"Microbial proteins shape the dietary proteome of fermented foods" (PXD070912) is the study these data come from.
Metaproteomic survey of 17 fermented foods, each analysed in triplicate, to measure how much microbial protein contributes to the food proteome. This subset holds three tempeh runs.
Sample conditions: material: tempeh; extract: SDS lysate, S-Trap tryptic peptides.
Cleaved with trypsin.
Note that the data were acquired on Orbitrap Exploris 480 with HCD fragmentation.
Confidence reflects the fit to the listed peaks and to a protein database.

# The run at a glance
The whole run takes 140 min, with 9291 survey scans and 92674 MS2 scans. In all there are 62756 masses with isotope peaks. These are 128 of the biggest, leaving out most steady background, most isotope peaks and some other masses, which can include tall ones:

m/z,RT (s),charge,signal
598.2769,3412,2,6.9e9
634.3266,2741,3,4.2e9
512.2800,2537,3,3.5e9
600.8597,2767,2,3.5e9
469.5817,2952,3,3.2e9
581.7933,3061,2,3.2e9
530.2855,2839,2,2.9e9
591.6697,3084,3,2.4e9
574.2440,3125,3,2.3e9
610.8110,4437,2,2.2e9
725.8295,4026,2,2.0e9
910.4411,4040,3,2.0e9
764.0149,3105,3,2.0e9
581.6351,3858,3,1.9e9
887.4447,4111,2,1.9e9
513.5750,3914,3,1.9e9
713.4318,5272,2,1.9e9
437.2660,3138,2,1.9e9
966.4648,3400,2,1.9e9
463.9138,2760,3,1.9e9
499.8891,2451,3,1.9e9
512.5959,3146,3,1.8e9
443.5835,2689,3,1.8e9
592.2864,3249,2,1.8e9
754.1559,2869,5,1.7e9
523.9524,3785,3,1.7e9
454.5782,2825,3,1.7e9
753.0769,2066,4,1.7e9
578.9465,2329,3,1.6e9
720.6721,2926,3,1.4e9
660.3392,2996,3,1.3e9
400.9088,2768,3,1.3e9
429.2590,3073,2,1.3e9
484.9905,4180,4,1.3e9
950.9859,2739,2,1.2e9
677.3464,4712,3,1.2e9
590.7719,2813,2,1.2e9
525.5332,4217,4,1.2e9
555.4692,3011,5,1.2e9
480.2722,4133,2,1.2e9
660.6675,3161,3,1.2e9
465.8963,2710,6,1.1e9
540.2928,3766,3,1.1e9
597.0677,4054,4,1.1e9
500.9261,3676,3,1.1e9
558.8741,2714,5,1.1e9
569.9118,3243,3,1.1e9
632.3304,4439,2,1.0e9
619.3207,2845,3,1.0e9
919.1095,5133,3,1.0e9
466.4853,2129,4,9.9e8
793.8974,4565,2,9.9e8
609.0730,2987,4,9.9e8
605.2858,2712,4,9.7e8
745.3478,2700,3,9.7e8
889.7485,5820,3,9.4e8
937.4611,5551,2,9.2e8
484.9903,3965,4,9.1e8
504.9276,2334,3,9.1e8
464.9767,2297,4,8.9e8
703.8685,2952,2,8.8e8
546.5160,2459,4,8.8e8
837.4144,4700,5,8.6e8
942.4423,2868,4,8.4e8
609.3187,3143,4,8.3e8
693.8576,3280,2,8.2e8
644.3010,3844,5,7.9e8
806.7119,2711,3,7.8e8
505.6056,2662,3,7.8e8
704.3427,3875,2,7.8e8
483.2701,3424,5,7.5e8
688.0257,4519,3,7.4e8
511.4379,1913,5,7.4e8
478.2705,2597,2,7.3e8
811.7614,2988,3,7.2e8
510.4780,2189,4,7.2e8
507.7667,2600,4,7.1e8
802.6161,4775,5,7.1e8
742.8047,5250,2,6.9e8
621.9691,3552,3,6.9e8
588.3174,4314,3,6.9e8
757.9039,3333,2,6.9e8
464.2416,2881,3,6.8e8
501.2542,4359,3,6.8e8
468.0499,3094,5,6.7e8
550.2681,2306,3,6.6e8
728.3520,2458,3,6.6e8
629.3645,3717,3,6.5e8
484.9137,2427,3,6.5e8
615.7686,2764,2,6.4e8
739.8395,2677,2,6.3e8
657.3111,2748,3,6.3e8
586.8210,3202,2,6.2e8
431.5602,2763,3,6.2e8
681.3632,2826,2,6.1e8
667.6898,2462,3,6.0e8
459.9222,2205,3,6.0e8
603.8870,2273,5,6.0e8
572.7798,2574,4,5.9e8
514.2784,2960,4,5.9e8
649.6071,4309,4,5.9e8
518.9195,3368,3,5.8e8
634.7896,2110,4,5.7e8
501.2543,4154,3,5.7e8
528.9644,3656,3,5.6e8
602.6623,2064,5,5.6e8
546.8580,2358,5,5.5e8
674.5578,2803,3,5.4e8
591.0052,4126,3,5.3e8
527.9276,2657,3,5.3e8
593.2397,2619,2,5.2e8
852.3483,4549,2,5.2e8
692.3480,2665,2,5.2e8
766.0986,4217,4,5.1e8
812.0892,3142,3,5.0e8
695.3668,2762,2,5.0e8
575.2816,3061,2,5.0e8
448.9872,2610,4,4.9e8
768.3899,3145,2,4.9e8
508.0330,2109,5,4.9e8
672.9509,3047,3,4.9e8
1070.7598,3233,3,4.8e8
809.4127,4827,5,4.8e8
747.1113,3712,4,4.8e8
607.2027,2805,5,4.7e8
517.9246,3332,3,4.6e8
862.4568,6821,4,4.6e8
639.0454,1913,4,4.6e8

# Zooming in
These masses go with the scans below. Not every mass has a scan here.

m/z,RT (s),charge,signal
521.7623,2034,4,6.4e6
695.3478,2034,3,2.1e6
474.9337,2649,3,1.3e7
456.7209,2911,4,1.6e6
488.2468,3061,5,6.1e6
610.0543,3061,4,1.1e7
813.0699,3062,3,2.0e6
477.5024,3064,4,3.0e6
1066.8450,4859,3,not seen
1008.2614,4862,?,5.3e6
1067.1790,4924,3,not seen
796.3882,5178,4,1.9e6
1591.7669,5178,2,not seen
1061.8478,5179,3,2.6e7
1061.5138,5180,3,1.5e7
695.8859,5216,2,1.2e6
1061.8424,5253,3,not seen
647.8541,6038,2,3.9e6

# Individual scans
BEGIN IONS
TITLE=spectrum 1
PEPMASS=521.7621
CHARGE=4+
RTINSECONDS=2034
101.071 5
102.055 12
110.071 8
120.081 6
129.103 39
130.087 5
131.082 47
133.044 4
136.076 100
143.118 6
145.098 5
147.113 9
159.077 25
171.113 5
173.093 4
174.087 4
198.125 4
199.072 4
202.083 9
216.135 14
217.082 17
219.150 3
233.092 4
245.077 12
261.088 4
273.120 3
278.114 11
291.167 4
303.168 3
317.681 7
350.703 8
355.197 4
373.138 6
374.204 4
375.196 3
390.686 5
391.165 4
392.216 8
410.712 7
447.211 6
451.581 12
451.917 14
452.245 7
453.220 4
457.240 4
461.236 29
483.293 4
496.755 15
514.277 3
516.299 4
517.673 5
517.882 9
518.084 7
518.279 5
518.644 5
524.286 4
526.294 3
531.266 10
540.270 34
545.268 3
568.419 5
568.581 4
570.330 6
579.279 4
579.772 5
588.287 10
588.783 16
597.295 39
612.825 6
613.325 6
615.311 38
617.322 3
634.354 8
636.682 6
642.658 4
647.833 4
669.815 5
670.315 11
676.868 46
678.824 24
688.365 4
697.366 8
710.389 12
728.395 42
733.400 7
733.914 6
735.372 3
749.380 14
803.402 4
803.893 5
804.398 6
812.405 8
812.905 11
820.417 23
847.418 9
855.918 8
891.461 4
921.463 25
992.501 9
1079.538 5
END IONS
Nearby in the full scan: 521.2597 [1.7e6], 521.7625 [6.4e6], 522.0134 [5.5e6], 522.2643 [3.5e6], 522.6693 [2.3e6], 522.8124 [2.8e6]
Potential peptides:
  SASKSPGIYNSATADNKTGSK	almost certain
Peak identities: y1-H2O 129.103 | y1-NH3 130.087 | a2 131.082 | immonium Y 136.076 | internal-GI-CO 143.118 | internal-AT-CO 145.098 | y1 147.113 | b2 159.077 | internal-GI 171.113 | internal-AT 173.093 | internal-NS-CO 174.087 | internal-NS 202.083 | y2-H2O 216.135 | internal-NSA 273.120 | internal-YN 278.114 | y3 291.167 | internal-SKS 303.168 | y6++ 317.681 | internal-SPGI 355.197 | b4 374.204 | y7++ 375.196 | y4 392.216 | y8++ 410.712 | b5 461.236 | y10++ 496.755 | y11-H2O++ 531.266 | y11++ 540.270 | y12-H2O++ 588.287 | y12-NH3++ 588.783 | y12++ 597.295 | b7 615.311 | y6-NH3 617.322 | y6 634.354 | y19+++ 642.658 | y13-H2O++ 669.815 | y13-NH3++ 670.315 | y13++ 678.824 | b8-H2O 710.389 | b8 728.395 | y14++ 735.372 | y7 749.380 | y16-NH3++ 803.893 | y16-NH3++ iso1 804.398 | y16++ 812.405 | y16++ iso1 812.905 | y8 820.417 | y17++ 855.918 | b9 891.461 | y9 921.463 | y10 992.501 | y11 1079.538

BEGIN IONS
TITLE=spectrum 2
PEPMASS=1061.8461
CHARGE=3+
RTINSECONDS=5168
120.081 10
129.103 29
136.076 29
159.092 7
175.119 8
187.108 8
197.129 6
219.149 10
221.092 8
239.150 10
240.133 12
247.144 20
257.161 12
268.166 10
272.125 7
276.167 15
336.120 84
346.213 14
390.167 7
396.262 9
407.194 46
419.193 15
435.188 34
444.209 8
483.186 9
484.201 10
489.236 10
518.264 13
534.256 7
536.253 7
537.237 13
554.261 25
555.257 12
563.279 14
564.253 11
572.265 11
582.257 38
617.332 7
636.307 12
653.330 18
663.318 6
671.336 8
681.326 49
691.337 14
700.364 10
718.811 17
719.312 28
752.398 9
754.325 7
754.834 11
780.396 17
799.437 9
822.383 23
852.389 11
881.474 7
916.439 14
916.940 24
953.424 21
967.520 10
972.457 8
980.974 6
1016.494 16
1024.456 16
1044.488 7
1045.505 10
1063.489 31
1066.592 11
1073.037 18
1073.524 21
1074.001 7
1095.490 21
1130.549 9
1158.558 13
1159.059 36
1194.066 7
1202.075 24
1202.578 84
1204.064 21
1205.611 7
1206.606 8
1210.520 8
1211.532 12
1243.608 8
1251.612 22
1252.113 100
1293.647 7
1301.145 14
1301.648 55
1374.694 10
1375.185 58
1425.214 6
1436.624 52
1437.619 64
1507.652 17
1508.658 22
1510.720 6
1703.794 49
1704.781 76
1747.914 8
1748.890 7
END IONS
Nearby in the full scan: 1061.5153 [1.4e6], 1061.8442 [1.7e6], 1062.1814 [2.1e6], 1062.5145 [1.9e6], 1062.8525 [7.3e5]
Potential peptides:
  YGDVFVVSGDLAQ[+0.9840]KPVAPEDAAMMQSAETR	about even
  YGDVFVVSGDLAQKPVAPEDAAMMQSAETR picked at isotope +1	less likely
Peak identities (top candidate): immonium F 120.081 | immonium Y 136.076 | y1 175.119 | internal-VS 187.108 | internal-PV 197.129 | internal-VF-CO 219.149 | b2 221.092 | internal-VF 247.144 | internal-PVA 268.166 | internal-GDV 272.125 | y2 276.167 | b3 336.120 | internal-VFV 346.213 | internal-KPVA 396.262 | a4 407.194 | internal-GDVF 419.193 | b4 435.188 | a5 554.261 | y5 563.279 | b5-H2O 564.253 | b5 582.257 | a6 653.330 | b6-H2O 663.318 | b6 681.326 | y6 691.337 | y13++ 718.811 | y13++ iso1 719.312 | a7 752.398 | y14++ 754.325 | b7 780.396 | y7 822.383 | y16++ 852.389 | y17++ 916.439 | y17++ iso1 916.940 | y8 953.424 | y18-NH3++ 972.457 | y18++ 980.974 | y19++ 1016.494 | y9 1024.456 | y20++ 1073.037 | y10 1095.490 | y21++ 1130.549 | y22++ 1159.059 | y23-NH3++ 1194.066 | y23++ 1202.578 | y11 1210.520 | y11 iso1 1211.532 | y24++ 1252.113 | y25++ 1301.648 | y26++ 1375.185 | y13 1436.624 | y13 iso1 1437.619 | y14 1507.652 | y14 iso1 1508.658 | y29++ 1510.720 | y16 1703.794 | b17 1747.914

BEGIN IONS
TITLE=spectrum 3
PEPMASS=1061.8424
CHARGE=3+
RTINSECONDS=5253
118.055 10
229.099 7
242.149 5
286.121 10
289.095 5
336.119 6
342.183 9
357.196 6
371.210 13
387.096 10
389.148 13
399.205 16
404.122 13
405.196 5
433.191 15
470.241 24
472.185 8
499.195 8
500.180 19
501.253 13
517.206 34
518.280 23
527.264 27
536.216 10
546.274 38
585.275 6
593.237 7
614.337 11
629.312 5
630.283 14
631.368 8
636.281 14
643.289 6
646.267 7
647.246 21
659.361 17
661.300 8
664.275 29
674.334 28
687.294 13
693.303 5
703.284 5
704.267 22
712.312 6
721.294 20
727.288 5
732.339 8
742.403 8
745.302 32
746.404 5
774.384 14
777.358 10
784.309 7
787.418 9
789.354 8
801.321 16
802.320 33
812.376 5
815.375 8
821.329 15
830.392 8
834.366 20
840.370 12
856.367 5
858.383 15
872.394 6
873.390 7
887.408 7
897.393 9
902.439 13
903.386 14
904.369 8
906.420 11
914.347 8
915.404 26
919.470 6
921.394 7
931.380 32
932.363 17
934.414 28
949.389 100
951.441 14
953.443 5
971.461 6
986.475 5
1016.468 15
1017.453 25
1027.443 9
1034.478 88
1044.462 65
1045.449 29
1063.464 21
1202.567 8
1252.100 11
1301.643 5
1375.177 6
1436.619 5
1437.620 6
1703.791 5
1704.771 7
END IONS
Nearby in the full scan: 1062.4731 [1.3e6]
Potential peptides:
  YGDVFVVSGDLAQ[+0.9840]KPVAPEDAAMMQSAETR	less likely
  YGDVFVVSGDLAQKPVAPEDAAMMQ[+0.9840]SAETR	less likely
Peak identities (top candidate): b3 336.119 | b9-H2O 906.420 | y19++ 1016.468 | y23++ 1202.567 | y24++ 1252.100 | y25++ 1301.643 | y26++ 1375.177 | y13 1436.619 | y13 iso1 1437.620 | y16 1703.791

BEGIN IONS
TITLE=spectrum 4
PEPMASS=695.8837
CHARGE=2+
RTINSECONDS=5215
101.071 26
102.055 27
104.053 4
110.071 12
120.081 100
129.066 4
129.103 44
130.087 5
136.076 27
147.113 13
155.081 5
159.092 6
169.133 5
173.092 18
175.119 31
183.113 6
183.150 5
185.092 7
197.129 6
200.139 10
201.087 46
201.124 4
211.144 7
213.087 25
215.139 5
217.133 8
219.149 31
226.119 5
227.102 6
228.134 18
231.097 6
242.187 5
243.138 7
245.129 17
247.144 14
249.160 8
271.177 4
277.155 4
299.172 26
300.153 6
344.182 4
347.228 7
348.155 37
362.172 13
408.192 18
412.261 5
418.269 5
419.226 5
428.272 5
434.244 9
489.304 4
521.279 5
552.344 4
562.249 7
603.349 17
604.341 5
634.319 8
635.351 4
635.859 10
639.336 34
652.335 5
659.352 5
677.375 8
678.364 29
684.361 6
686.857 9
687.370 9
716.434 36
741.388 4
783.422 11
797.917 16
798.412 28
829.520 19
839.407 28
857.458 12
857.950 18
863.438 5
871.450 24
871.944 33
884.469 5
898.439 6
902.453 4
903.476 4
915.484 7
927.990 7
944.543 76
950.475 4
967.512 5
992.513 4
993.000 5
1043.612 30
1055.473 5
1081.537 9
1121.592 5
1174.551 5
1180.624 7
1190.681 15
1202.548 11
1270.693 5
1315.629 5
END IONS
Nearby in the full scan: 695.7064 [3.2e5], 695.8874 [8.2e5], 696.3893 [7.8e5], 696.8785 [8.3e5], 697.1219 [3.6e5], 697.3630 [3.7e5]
Potential peptides:
  AEFVDIINAATVK	almost certain
Peak identities: immonium E 102.055 | immonium F 120.081 | y1-H2O 129.103 | y1-NH3 130.087 | y1 147.113 | a2 173.092 | b2 201.087 | internal-INA 299.172 | y3 347.228 | b3 348.155 | internal-FVD 362.172 | y4 418.269 | y5 489.304 | b5 562.249 | y6 603.349 | precursor-NH3++ 687.370 | y7 716.434 | y8 829.520 | b8-H2O 884.469 | b8 902.453 | y9 944.543 | y10 1043.612 | y11 1190.681

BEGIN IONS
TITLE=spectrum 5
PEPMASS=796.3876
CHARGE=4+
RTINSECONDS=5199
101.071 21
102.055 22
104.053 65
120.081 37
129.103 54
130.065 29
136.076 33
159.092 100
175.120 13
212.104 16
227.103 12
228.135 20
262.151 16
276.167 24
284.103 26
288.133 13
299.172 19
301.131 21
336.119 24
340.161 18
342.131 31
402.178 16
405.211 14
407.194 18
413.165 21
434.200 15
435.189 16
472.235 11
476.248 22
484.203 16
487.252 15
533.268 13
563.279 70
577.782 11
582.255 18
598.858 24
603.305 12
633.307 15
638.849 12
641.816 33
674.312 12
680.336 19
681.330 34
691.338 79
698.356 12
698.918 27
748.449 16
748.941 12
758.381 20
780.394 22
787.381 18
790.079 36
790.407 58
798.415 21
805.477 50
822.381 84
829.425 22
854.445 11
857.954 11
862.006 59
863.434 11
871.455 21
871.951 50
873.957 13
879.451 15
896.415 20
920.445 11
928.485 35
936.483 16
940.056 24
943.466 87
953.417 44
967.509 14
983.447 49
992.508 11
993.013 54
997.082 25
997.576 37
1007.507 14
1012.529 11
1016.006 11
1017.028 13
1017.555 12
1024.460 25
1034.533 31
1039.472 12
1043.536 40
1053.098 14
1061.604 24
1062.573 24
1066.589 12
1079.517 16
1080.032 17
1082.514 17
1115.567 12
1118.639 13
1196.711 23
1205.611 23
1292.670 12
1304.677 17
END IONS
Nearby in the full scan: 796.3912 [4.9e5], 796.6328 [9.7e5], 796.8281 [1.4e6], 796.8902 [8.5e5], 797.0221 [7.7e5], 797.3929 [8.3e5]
Potential peptides:
  YGDVFVVSGDLAQKPVAPEDAAMMQSAETR	almost certain
Peak identities: immonium Q 101.071 | immonium E 102.055 | immonium M 104.053 | immonium F 120.081 | immonium Y 136.076 | y1 175.120 | y2 276.167 | b3 336.119 | internal-PED 342.131 | y3 405.211 | a4 407.194 | internal-APED 413.165 | b4 435.189 | y4 476.248 | internal-PEDAA 484.203 | y5 563.279 | b5 582.255 | y6-NH3 674.312 | b6 681.330 | y6 691.338 | b7 780.394 | y7 822.381 | b16-H2O++ 829.425 | b17++ 873.957 | y8 953.417 | y9 1024.460 | b10 1039.472 | b21++ 1080.032 | b22++ 1115.567

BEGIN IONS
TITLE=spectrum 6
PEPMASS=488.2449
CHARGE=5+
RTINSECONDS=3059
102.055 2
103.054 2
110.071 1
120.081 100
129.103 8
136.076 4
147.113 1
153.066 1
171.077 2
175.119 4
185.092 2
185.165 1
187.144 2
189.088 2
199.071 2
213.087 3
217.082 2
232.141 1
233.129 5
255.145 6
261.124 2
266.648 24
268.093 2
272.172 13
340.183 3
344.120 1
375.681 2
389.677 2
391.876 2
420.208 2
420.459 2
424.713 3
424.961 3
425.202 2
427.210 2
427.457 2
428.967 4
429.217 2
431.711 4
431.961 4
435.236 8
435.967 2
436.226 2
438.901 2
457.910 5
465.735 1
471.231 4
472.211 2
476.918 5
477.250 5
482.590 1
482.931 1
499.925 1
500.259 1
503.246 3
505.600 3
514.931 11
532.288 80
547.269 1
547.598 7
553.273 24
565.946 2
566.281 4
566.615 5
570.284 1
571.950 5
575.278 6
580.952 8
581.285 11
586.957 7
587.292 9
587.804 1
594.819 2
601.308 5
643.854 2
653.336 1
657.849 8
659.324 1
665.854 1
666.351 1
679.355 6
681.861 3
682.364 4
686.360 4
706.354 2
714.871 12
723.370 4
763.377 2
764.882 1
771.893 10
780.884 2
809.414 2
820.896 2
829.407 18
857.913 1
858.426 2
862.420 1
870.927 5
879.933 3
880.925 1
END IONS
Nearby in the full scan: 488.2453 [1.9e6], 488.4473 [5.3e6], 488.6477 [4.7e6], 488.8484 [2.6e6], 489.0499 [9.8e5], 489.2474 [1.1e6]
Potential peptides:
  PDKGENHARPVLGGNDTFPYPR	almost certain
Peak identities: immonium E 102.055 | immonium H 110.071 | immonium F 120.081 | immonium Y 136.076 | y1 175.119 | a2 185.092 | internal-DT-CO 189.088 | internal-DT-H2O 199.071 | b2 213.087 | internal-DT 217.082 | internal-PY-CO 233.129 | y2-NH3 255.145 | internal-PY 261.124 | y4++ 266.648 | y2 272.172 | y5++ 340.183 | internal-GGND 344.120 | b7++ 389.677 | y3 435.236 | b12+++ 438.901 | b13+++ 457.910 | b14+++ 476.918 | b14+++ iso1 477.250 | b9++ 503.246 | b15+++ 514.931 | y4 532.288 | b16+++ 553.273 | b17+++ 586.957 | b17+++ iso1 587.292 | b11++ 601.308 | b12++ 657.849 | y5 679.355 | b13++ 686.360 | b14-NH3++ 706.354 | b14++ 714.871 | y6-NH3 763.377 | b15++ 771.893 | b16-NH3++ 820.896 | b16++ 829.407 | b17-H2O++ 870.927 | b17++ 879.933

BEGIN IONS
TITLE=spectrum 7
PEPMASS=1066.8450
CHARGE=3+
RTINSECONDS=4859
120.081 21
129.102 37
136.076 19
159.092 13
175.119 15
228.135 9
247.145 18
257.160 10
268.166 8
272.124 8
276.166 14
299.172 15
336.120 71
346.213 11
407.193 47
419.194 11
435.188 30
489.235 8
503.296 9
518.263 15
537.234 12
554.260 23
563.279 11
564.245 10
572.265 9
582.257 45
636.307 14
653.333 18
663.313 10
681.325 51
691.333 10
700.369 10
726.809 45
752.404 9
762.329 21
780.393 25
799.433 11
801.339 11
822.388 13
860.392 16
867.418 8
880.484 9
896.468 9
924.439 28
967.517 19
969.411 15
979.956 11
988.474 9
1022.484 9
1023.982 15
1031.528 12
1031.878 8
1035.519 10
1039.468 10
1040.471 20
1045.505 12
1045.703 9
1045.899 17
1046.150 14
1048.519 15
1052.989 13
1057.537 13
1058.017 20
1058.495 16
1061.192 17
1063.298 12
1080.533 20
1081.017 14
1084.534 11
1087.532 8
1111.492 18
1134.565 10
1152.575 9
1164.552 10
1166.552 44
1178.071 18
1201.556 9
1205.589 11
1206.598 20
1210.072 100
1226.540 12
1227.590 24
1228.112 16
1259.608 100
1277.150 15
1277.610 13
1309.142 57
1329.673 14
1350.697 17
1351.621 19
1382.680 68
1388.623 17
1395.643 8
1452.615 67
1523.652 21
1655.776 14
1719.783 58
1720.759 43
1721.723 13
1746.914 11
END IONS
Relative to scan 5, the neutral mass is about 15.99 Da heavier. Shared peaks include scan 5's b6, b7, b10, y1, y2, y5, y6 and y7. Moved by the same mass: scan 5's y8 to 969.411.
Potential peptides:
  YGDVFVVSGDLAQKPVAPEDAAM[+15.9949]MQSAETR	highly likely
  YGDVFVVSGDLAQKPVAPEDAAMM[+15.9949]QSAETR	less likely
Peak identities (top candidate): immonium F 120.081 | immonium Y 136.076 | y1 175.119 | internal-VF 247.145 | internal-QK 257.160 | internal-PVA 268.166 | internal-GDV 272.124 | y2 276.166 | b3 336.120 | internal-VFV 346.213 | a4 407.193 | internal-GDVF 419.194 | b4 435.188 | a5 554.260 | y5 563.279 | b5-H2O 564.245 | b5 582.257 | a6 653.333 | b6-H2O 663.313 | b6 681.325 | y6 691.333 | y13++ 726.809 | a7 752.404 | y14++ 762.329 | b7 780.393 | y7 822.388 | y16++ 860.392 | b8 867.418 | b9 924.439 | y8 969.411 | y18-NH3++ 979.956 | y18++ 988.474 | y19++ 1023.982 | b20-H2O++ 1035.519 | b10 1039.468 | precursor-CH4SO+++ 1045.505 | y20++ 1080.533 | y10 1111.492 | b11-H2O 1134.565 | b11 1152.575 | y22++ 1166.552 | y23-CH4SO++ 1178.071 | y23-NH3++ 1201.556 | b12-H2O 1205.589 | y23++ 1210.072 | y24++ 1259.608 | y25++ 1309.142 | y26++ 1382.680 | y13-CH4SO 1388.623 | y13 1452.615 | y14 1523.652 | y16-CH4SO 1655.776 | y16 1719.783 | b17 1746.914

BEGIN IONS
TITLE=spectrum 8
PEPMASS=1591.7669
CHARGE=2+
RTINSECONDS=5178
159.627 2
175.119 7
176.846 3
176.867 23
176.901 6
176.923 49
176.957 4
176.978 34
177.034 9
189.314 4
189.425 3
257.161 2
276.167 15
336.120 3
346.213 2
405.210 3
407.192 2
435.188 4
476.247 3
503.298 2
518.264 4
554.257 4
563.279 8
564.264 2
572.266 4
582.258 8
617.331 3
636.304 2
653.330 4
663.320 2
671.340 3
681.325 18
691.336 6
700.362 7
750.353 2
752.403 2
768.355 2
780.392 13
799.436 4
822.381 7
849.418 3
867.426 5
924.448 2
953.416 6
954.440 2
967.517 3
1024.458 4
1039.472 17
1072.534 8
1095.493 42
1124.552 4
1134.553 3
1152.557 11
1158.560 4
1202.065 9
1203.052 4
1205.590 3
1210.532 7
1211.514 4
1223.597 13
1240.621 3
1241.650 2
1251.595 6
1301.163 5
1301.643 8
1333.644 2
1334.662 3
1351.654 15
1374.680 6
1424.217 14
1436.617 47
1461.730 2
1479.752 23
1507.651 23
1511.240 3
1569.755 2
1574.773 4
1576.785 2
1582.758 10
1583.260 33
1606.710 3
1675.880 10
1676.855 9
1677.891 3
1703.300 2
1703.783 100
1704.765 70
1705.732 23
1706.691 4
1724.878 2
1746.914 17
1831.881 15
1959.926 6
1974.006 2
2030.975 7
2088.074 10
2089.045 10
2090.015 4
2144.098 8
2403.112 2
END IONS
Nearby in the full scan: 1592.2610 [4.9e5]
Same neutral mass as scan 5, at another charge and at about the same time. The peaks in common include scan 5's y2, y3, y4, y5, y6, y7, y8 and y9.
Potential peptides:
  YGDVFVVSGDLAQKPVAPEDAAMMQSAETR	almost certain
Peak identities: y1 175.119 | internal-QK 257.161 | y2 276.167 | b3 336.120 | internal-VFV 346.213 | y3 405.210 | a4 407.192 | b4 435.188 | y4 476.247 | y5 563.279 | b5 582.258 | a6 653.330 | b6-H2O 663.320 | b6 681.325 | y6 691.336 | a7 752.403 | b7 780.392 | y7 822.381 | b8-H2O 849.418 | b8 867.426 | b9 924.448 | y8 953.416 | y9 1024.458 | b10 1039.472 | y20++ 1072.534 | y10 1095.493 | b11-H2O 1134.553 | b11 1152.557 | y22++ 1158.560 | y23++ 1202.065 | b12-H2O 1205.590 | y11 1210.532 | b12 1223.597 | y24++ 1251.595 | b13-H2O 1333.644 | b13 1351.654 | y26++ 1374.680 | y27++ 1424.217 | y13 1436.617 | b14-H2O 1461.730 | b14 1479.752 | y14 1507.651 | b15 1576.785 | precursor-H2O++ 1582.758 | precursor-NH3++ 1583.260 | y15 1606.710 | b16 1675.880 | y16 1703.783 | b17 1746.914 | y17 1831.881 | y18 1959.926 | y19 2030.975 | y23 2403.112

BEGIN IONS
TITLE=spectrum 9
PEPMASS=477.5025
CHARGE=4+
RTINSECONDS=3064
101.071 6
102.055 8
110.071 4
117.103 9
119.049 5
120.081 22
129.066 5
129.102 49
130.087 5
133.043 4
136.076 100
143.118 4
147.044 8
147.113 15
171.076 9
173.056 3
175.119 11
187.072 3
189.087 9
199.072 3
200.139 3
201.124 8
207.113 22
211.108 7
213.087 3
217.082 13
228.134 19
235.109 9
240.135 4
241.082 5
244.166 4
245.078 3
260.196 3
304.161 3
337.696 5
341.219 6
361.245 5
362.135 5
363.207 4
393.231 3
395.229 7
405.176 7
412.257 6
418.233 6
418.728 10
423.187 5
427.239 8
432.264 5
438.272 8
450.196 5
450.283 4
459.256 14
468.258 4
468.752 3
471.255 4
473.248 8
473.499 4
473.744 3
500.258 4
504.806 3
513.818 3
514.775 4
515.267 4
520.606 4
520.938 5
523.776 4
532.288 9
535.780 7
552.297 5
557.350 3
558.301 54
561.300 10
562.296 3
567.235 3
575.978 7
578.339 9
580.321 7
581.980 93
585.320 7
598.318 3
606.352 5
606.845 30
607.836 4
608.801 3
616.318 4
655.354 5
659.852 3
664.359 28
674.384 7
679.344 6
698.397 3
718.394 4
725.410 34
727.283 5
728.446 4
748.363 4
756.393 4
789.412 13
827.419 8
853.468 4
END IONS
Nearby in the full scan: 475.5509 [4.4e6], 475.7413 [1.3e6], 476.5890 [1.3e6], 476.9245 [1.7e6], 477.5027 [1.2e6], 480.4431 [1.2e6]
Potential peptides:
  YAIREDIEKDIEKER	almost certain
Peak identities: immonium E 102.055 | immonium Y 136.076 | y1 175.119 | a2 207.113 | internal-ED-CO 217.082 | b2 235.109 | internal-ED 245.078 | y2 304.161 | y5++ 337.696 | y7++ 459.256 | precursor-NH3++++ 473.248 | precursor-NH3++++ iso1 473.499 | y8-H2O++ 514.775 | y8-NH3++ 515.267 | y12+++ 520.606 | y12+++ iso1 520.938 | y8++ 523.776 | y13+++ 558.301 | y4 561.300 | y9++ 580.321 | y14+++ 581.980 | b10-NH3++ 608.801 | y5 674.384 | b6 748.363 | y6 789.412

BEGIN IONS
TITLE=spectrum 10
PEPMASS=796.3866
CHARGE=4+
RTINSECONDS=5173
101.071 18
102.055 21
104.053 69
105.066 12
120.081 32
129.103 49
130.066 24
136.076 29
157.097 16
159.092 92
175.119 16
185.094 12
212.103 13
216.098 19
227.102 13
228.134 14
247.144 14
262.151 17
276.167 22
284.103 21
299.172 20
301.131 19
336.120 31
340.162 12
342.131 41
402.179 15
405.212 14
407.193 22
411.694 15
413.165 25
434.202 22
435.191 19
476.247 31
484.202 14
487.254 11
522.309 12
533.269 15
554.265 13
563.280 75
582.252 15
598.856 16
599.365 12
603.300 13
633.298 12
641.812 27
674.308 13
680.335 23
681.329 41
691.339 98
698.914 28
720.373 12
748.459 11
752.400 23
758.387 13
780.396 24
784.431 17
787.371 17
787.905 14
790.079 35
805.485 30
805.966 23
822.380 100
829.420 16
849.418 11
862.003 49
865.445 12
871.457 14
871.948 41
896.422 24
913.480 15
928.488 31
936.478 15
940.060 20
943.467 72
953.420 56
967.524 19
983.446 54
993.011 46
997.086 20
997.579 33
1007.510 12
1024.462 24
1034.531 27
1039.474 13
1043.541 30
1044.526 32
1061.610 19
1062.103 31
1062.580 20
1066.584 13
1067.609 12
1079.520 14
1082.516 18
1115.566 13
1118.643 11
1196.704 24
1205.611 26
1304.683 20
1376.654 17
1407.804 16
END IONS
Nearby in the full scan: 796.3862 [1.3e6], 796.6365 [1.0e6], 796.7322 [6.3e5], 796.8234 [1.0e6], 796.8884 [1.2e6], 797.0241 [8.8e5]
Same neutral mass as scan 8, at another charge and at about the same time. The peaks in common include that scan's y2, y3, y4, y5, y6, y7, y8 and y9.
Potential peptides:
  YGDVFVVSGDLAQKPVAPEDAAMMQSAETR	almost certain
Peak identities: immonium Q 101.071 | immonium E 102.055 | immonium M 104.053 | immonium F 120.081 | immonium Y 136.076 | y1 175.119 | y2 276.167 | b3 336.120 | internal-PED 342.131 | y3 405.212 | a4 407.193 | y7++ 411.694 | internal-APED 413.165 | b4 435.191 | y4 476.247 | a5 554.265 | y5 563.280 | b5 582.252 | y6-NH3 674.308 | b6 681.329 | y6 691.339 | a7 752.400 | b7 780.396 | y7 822.380 | b8-H2O 849.418 | b17-NH3++ 865.445 | b18-H2O++ 913.480 | y8 953.420 | y9 1024.462 | b10 1039.474 | b20++ 1044.526 | b22++ 1115.566

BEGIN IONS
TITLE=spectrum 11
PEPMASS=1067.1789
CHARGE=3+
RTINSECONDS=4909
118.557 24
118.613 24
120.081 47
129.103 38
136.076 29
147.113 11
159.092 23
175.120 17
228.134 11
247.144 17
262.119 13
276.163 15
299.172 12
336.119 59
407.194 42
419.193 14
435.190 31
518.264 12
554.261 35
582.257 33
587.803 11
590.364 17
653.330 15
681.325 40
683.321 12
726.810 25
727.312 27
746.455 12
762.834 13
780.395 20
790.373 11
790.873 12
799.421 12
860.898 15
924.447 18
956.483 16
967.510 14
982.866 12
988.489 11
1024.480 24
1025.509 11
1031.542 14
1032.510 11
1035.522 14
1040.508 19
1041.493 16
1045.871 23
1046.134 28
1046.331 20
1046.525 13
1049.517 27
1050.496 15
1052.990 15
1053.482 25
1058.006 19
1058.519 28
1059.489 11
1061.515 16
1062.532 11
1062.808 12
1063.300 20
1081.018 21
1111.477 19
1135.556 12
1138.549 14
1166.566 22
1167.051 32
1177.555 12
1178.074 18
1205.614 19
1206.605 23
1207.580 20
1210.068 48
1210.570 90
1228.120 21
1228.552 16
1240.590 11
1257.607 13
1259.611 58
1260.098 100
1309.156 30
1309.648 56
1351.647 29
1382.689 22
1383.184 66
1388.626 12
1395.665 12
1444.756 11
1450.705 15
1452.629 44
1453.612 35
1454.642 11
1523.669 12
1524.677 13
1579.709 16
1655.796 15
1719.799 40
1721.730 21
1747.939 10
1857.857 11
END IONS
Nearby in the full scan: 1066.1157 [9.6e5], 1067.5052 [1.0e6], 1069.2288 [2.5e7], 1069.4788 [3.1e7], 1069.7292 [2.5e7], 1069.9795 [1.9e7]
Potential peptides:
  YGDVFVVSGDLAQ[+0.9840]KPVAPEDAAMM[+15.9949]QSAETR	about even
  YGDVFVVSGDLAQ[+0.9840]KPVAPEDAAM[+15.9949]MQSAETR	about even
  YGDVFVVSGDLAQKPVAPEDAAMM[+15.9949]QSAETR picked at isotope +1	less likely
Peak identities (top candidate): immonium F 120.081 | immonium Y 136.076 | y1 175.120 | y2 276.163 | b3 336.119 | a4 407.194 | internal-GDVF 419.193 | b4 435.190 | a5 554.261 | b5 582.257 | a6 653.330 | b6 681.325 | y13++ 726.810 | y13++ iso1 727.312 | b7 780.395 | b9 924.447 | y19++ 1024.480 | precursor-NH3+++ 1061.515 | y20++ 1081.018 | y10 1111.477 | y21++ 1138.549 | y22++ 1167.051 | y23++ 1210.570 | y24++ 1260.098 | y25++ 1309.648 | y26++ 1383.184 | y13-CH4SO 1388.626 | y13 1452.629 | y14 1523.669 | y14 iso1 1524.677 | y16 1719.799

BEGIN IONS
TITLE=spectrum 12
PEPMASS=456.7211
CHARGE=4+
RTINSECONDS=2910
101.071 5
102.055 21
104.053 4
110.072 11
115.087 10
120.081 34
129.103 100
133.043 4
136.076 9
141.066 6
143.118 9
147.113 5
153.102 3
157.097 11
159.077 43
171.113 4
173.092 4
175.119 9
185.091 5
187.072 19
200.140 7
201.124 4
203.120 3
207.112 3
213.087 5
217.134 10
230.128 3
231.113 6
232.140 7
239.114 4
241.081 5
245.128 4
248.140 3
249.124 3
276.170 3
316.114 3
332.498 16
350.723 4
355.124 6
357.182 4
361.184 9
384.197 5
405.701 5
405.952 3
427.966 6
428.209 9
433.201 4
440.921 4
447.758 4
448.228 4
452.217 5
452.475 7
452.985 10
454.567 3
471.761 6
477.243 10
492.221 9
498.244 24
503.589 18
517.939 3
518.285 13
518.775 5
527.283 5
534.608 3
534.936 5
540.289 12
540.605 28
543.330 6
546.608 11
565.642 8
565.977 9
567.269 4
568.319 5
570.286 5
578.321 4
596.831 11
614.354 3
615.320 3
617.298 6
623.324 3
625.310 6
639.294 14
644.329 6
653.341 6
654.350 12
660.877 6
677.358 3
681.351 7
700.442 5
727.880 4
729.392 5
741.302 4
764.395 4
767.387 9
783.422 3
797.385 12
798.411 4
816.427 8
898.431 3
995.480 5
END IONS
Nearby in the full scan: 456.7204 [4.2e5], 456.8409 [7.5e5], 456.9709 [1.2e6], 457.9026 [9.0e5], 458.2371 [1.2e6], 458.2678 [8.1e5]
Potential peptides:
  DAEFKTHPMKFMEGR	almost certain
Peak identities: immonium E 102.055 | immonium M 104.053 | immonium H 110.072 | immonium F 120.081 | a2 159.077 | y1 175.119 | b2 187.072 | y2 232.140 | b3 316.114 | y8+++ 332.498 | y3 361.184 | y6++ 384.197 | y14++++ 427.966 | precursor-H2O++++ 452.217 | y11+++ 454.567 | y4 492.221 | y8++ 498.244 | y12+++ 503.589 | y13+++ 546.608 | y14+++ 570.286 | y10++ 617.298 | y5 639.294 | y11++ 681.351 | y6 767.387 | y7 898.431 | y8 995.480

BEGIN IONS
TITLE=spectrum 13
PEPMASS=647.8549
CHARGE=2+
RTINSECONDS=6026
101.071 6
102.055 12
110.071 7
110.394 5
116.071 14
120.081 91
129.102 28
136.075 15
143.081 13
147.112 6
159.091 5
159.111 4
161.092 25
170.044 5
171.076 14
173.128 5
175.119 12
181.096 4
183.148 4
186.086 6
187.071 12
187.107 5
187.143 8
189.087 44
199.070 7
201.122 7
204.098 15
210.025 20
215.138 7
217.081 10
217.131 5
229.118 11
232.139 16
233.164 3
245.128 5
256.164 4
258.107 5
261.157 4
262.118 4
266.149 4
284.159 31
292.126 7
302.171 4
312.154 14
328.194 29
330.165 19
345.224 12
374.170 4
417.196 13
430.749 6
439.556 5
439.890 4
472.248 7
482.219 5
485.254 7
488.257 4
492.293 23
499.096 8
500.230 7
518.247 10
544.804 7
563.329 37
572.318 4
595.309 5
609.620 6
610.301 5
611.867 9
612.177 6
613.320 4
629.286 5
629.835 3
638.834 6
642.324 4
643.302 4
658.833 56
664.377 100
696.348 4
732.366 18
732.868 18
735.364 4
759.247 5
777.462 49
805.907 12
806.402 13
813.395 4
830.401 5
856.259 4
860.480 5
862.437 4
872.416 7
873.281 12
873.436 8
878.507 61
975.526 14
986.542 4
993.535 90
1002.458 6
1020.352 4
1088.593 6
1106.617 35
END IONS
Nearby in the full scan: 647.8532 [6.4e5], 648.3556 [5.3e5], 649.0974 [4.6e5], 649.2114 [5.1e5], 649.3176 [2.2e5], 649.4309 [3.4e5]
Potential peptides:
  STLDTLTAFLGR	almost certain
Peak identities: immonium F 120.081 | a2 161.092 | b2-H2O 171.076 | y1 175.119 | internal-TL-CO 187.143 | b2 189.087 | internal-DT-H2O 199.070 | internal-LD-CO 201.122 | internal-TL 215.138 | internal-DT 217.081 | internal-LD 229.118 | y2 232.139 | internal-FL-CO 233.164 | internal-FL 261.157 | b3-H2O 284.159 | b3 302.171 | internal-TLD-H2O 312.154 | y3-NH3 328.194 | internal-TLD 330.165 | y3 345.224 | b4 417.196 | y8-H2O++ 430.749 | y4 492.293 | b5-H2O 500.230 | b5 518.247 | y10-H2O++ 544.804 | y5 563.329 | b6-H2O 613.320 | y6 664.377 | y7 777.462 | y8 878.507 | y9-H2O 975.526 | y9 993.535 | y10 1106.617

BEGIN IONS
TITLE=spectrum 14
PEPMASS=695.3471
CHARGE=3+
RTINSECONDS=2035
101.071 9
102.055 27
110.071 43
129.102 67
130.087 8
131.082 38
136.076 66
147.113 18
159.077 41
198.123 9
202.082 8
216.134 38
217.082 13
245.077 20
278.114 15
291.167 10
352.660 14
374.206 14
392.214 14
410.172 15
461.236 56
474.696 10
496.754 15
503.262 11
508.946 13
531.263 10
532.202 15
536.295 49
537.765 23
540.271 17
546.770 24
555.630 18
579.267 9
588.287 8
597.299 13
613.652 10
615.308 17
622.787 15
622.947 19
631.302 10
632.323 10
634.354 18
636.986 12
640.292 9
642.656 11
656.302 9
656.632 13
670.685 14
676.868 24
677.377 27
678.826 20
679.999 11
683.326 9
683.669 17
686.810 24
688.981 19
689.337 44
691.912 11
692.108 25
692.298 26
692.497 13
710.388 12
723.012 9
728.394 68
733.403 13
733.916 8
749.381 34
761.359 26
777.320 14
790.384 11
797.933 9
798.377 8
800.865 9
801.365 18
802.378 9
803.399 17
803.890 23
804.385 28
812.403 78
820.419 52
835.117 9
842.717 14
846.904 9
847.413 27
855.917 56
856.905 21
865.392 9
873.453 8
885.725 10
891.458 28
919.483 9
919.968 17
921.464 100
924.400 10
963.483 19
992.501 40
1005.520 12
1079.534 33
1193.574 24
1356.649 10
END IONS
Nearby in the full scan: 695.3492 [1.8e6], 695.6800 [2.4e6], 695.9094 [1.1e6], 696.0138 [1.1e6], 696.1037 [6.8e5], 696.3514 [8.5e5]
The same neutral mass as scan 1, in a different charge state and at about the same time. The peaks in common include scan 1's y10, y10++, y11, y11++, y13++, y16++, y17++ and y19+++.
Potential peptides:
  SASKSPGIYNSATADNKTGSK	almost certain
Peak identities: y1-H2O 129.102 | y1-NH3 130.087 | a2 131.082 | immonium Y 136.076 | y1 147.113 | b2 159.077 | internal-NS 202.082 | y2-H2O 216.134 | internal-YN 278.114 | y3 291.167 | b4 374.206 | y4 392.214 | b5 461.236 | y10++ 496.754 | y11-H2O++ 531.263 | b11-H2O++ 537.765 | y11++ 540.271 | b11++ 546.770 | y12-H2O++ 588.287 | y18+++ 613.652 | b7 615.308 | y6 634.354 | y19+++ 642.656 | y13++ 678.826 | precursor-H2O+++ 689.337 | b8-H2O 710.388 | b8 728.394 | y7 749.381 | y16-NH3++ 803.890 | y16-NH3++ iso1 804.385 | y16++ 812.403 | y8 820.419 | y17-NH3++ 847.413 | y17++ 855.917 | b9-H2O 873.453 | b9 891.458 | y18++ 919.968 | y9 921.464 | y19++ 963.483 | y10 992.501 | y11 1079.534 | y12 1193.574 | y13 1356.649

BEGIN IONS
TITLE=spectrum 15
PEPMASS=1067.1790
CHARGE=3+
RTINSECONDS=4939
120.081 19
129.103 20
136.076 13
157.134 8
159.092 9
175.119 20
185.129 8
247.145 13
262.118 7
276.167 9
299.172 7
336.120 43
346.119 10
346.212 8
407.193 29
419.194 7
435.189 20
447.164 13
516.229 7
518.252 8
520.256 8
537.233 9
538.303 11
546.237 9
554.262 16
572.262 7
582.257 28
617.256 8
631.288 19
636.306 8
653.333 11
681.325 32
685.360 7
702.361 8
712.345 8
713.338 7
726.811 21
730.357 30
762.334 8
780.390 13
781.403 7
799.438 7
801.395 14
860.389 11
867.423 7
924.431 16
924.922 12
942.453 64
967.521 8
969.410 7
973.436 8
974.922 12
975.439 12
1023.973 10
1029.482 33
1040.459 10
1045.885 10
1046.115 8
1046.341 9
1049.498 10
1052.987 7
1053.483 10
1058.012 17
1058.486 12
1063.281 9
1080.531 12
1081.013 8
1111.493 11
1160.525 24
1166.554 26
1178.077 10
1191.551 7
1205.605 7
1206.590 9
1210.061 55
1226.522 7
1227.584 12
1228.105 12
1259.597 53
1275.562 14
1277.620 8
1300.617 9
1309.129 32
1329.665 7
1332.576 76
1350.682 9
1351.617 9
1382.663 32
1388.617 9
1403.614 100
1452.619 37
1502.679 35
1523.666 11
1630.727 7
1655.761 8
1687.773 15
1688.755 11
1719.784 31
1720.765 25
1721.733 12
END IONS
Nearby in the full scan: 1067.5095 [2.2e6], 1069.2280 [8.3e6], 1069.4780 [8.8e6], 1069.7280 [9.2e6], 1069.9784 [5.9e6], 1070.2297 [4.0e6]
Potential peptides:
  YGDVFVVSGDLAQKPVAPEDAAMM[+15.9949]QSAETR picked at isotope +1	about even
  YGDVFVVSGDLAQKPVAPEDAAM[+15.9949]MQSAETR picked at isotope +1	less likely
Peak identities (top candidate): immonium F 120.081 | immonium Y 136.076 | y1 175.119 | y2 276.167 | b3 336.120 | internal-VFV 346.212 | a4 407.193 | internal-GDVF 419.194 | b4 435.189 | a5 554.262 | b5 582.257 | a6 653.333 | b6 681.325 | y13++ 726.811 | y14++ 762.334 | b7 780.390 | y16++ 860.389 | b8 867.423 | b9 924.431 | y8 969.410 | y19++ 1023.973 | y9 1040.459 | y20++ 1080.531 | y10 1111.493 | y22++ 1166.554 | b12-H2O 1205.605 | y23++ 1210.061 | y11 1226.522 | y24++ 1259.597 | y25-NH3++ 1300.617 | y25++ 1309.129 | y26++ 1382.663 | y13-CH4SO 1388.617 | y13 1452.619 | y14 1523.666 | y16 1719.784

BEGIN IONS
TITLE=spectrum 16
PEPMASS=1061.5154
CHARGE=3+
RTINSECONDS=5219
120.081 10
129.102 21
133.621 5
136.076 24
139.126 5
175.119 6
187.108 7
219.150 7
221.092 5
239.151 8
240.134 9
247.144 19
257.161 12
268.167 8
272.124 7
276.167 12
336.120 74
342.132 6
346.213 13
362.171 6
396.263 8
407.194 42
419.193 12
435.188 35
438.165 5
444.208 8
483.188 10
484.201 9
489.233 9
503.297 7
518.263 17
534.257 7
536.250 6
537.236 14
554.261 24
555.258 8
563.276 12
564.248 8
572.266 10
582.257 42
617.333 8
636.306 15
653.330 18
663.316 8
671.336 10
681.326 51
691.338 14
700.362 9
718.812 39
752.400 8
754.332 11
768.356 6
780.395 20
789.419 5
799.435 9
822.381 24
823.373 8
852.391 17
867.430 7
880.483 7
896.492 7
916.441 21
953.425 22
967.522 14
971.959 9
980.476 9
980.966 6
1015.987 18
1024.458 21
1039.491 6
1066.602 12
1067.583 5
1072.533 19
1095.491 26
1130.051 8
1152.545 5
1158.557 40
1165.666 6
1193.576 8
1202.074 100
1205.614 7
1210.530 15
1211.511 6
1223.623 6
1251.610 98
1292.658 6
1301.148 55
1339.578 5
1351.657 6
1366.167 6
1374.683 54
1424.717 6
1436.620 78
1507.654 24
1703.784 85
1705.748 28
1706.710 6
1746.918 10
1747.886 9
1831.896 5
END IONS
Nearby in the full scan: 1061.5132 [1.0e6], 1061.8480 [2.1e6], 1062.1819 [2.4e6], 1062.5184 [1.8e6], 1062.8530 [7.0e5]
The same neutral mass as scan 5, at another charge and at about the same time. The peaks in common include that scan's b10, y1, y2, y5, y6, y7, y8 and y9.
Potential peptides:
  YGDVFVVSGDLAQKPVAPEDAAMMQSAETR	almost certain
Peak identities: immonium F 120.081 | immonium Y 136.076 | y1 175.119 | internal-VS 187.108 | internal-VF-CO 219.150 | b2 221.092 | internal-VF 247.144 | internal-QK 257.161 | internal-PVA 268.167 | internal-GDV 272.124 | y2 276.167 | b3 336.120 | internal-PED 342.132 | internal-VFV 346.213 | internal-DVF 362.171 | internal-KPVA 396.263 | a4 407.194 | internal-GDVF 419.193 | b4 435.188 | a5 554.261 | y5 563.276 | b5-H2O 564.248 | b5 582.257 | a6 653.330 | b6-H2O 663.316 | b6 681.326 | y6 691.338 | y13++ 718.812 | a7 752.400 | y14++ 754.332 | b7 780.395 | y7 822.381 | y16++ 852.391 | b8 867.430 | y17++ 916.441 | y8 953.425 | y18-NH3++ 971.959 | y18++ 980.476 | y19++ 1015.987 | y9 1024.458 | b10 1039.491 | y20++ 1072.533 | y10 1095.491 | y21++ 1130.051 | b11 1152.545 | y22++ 1158.557 | y23-NH3++ 1193.576 | y23++ 1202.074 | y11 1210.530 | y24++ 1251.610 | y25++ 1301.148 | y12 1339.578 | b13 1351.657 | y26-NH3++ 1366.167 | y26++ 1374.683 | y13 1436.620 | y14 1507.654 | y16 1703.784 | b17 1746.918 | y17 1831.896

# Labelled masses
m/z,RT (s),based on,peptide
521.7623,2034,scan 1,SASKSPGIYNSATADNKTGSK
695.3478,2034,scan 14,SASKSPGIYNSATADNKTGSK
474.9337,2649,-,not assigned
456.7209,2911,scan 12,DAEFKTHPMKFMEGR
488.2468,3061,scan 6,PDKGENHARPVLGGNDTFPYPR
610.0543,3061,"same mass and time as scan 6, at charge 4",PDKGENHARPVLGGNDTFPYPR
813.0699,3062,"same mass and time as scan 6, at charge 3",PDKGENHARPVLGGNDTFPYPR
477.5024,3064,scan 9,YAIREDIEKDIEKER
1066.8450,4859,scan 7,YGDVFVVSGDLAQKPVAPEDAAM[+15.9949]MQSAETR (site uncertain)
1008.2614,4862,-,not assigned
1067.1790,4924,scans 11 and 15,YGDVFVVSGDLAQKPVAPEDAAMM[+15.9949]QSAETR picked at isotope +1 (site uncertain)
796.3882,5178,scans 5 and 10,YGDVFVVSGDLAQKPVAPEDAAMMQSAETR
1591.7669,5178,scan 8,YGDVFVVSGDLAQKPVAPEDAAMMQSAETR
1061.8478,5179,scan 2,YGDVFVVSGDLAQ[+0.9840]KPVAPEDAAMMQSAETR (uncertain)
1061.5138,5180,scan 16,YGDVFVVSGDLAQKPVAPEDAAMMQSAETR
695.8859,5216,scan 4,AEFVDIINAATVK
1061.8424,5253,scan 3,YGDVFVVSGDLAQ[+0.9840]KPVAPEDAAMMQSAETR (only a guess)
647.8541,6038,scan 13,STLDTLTAFLGR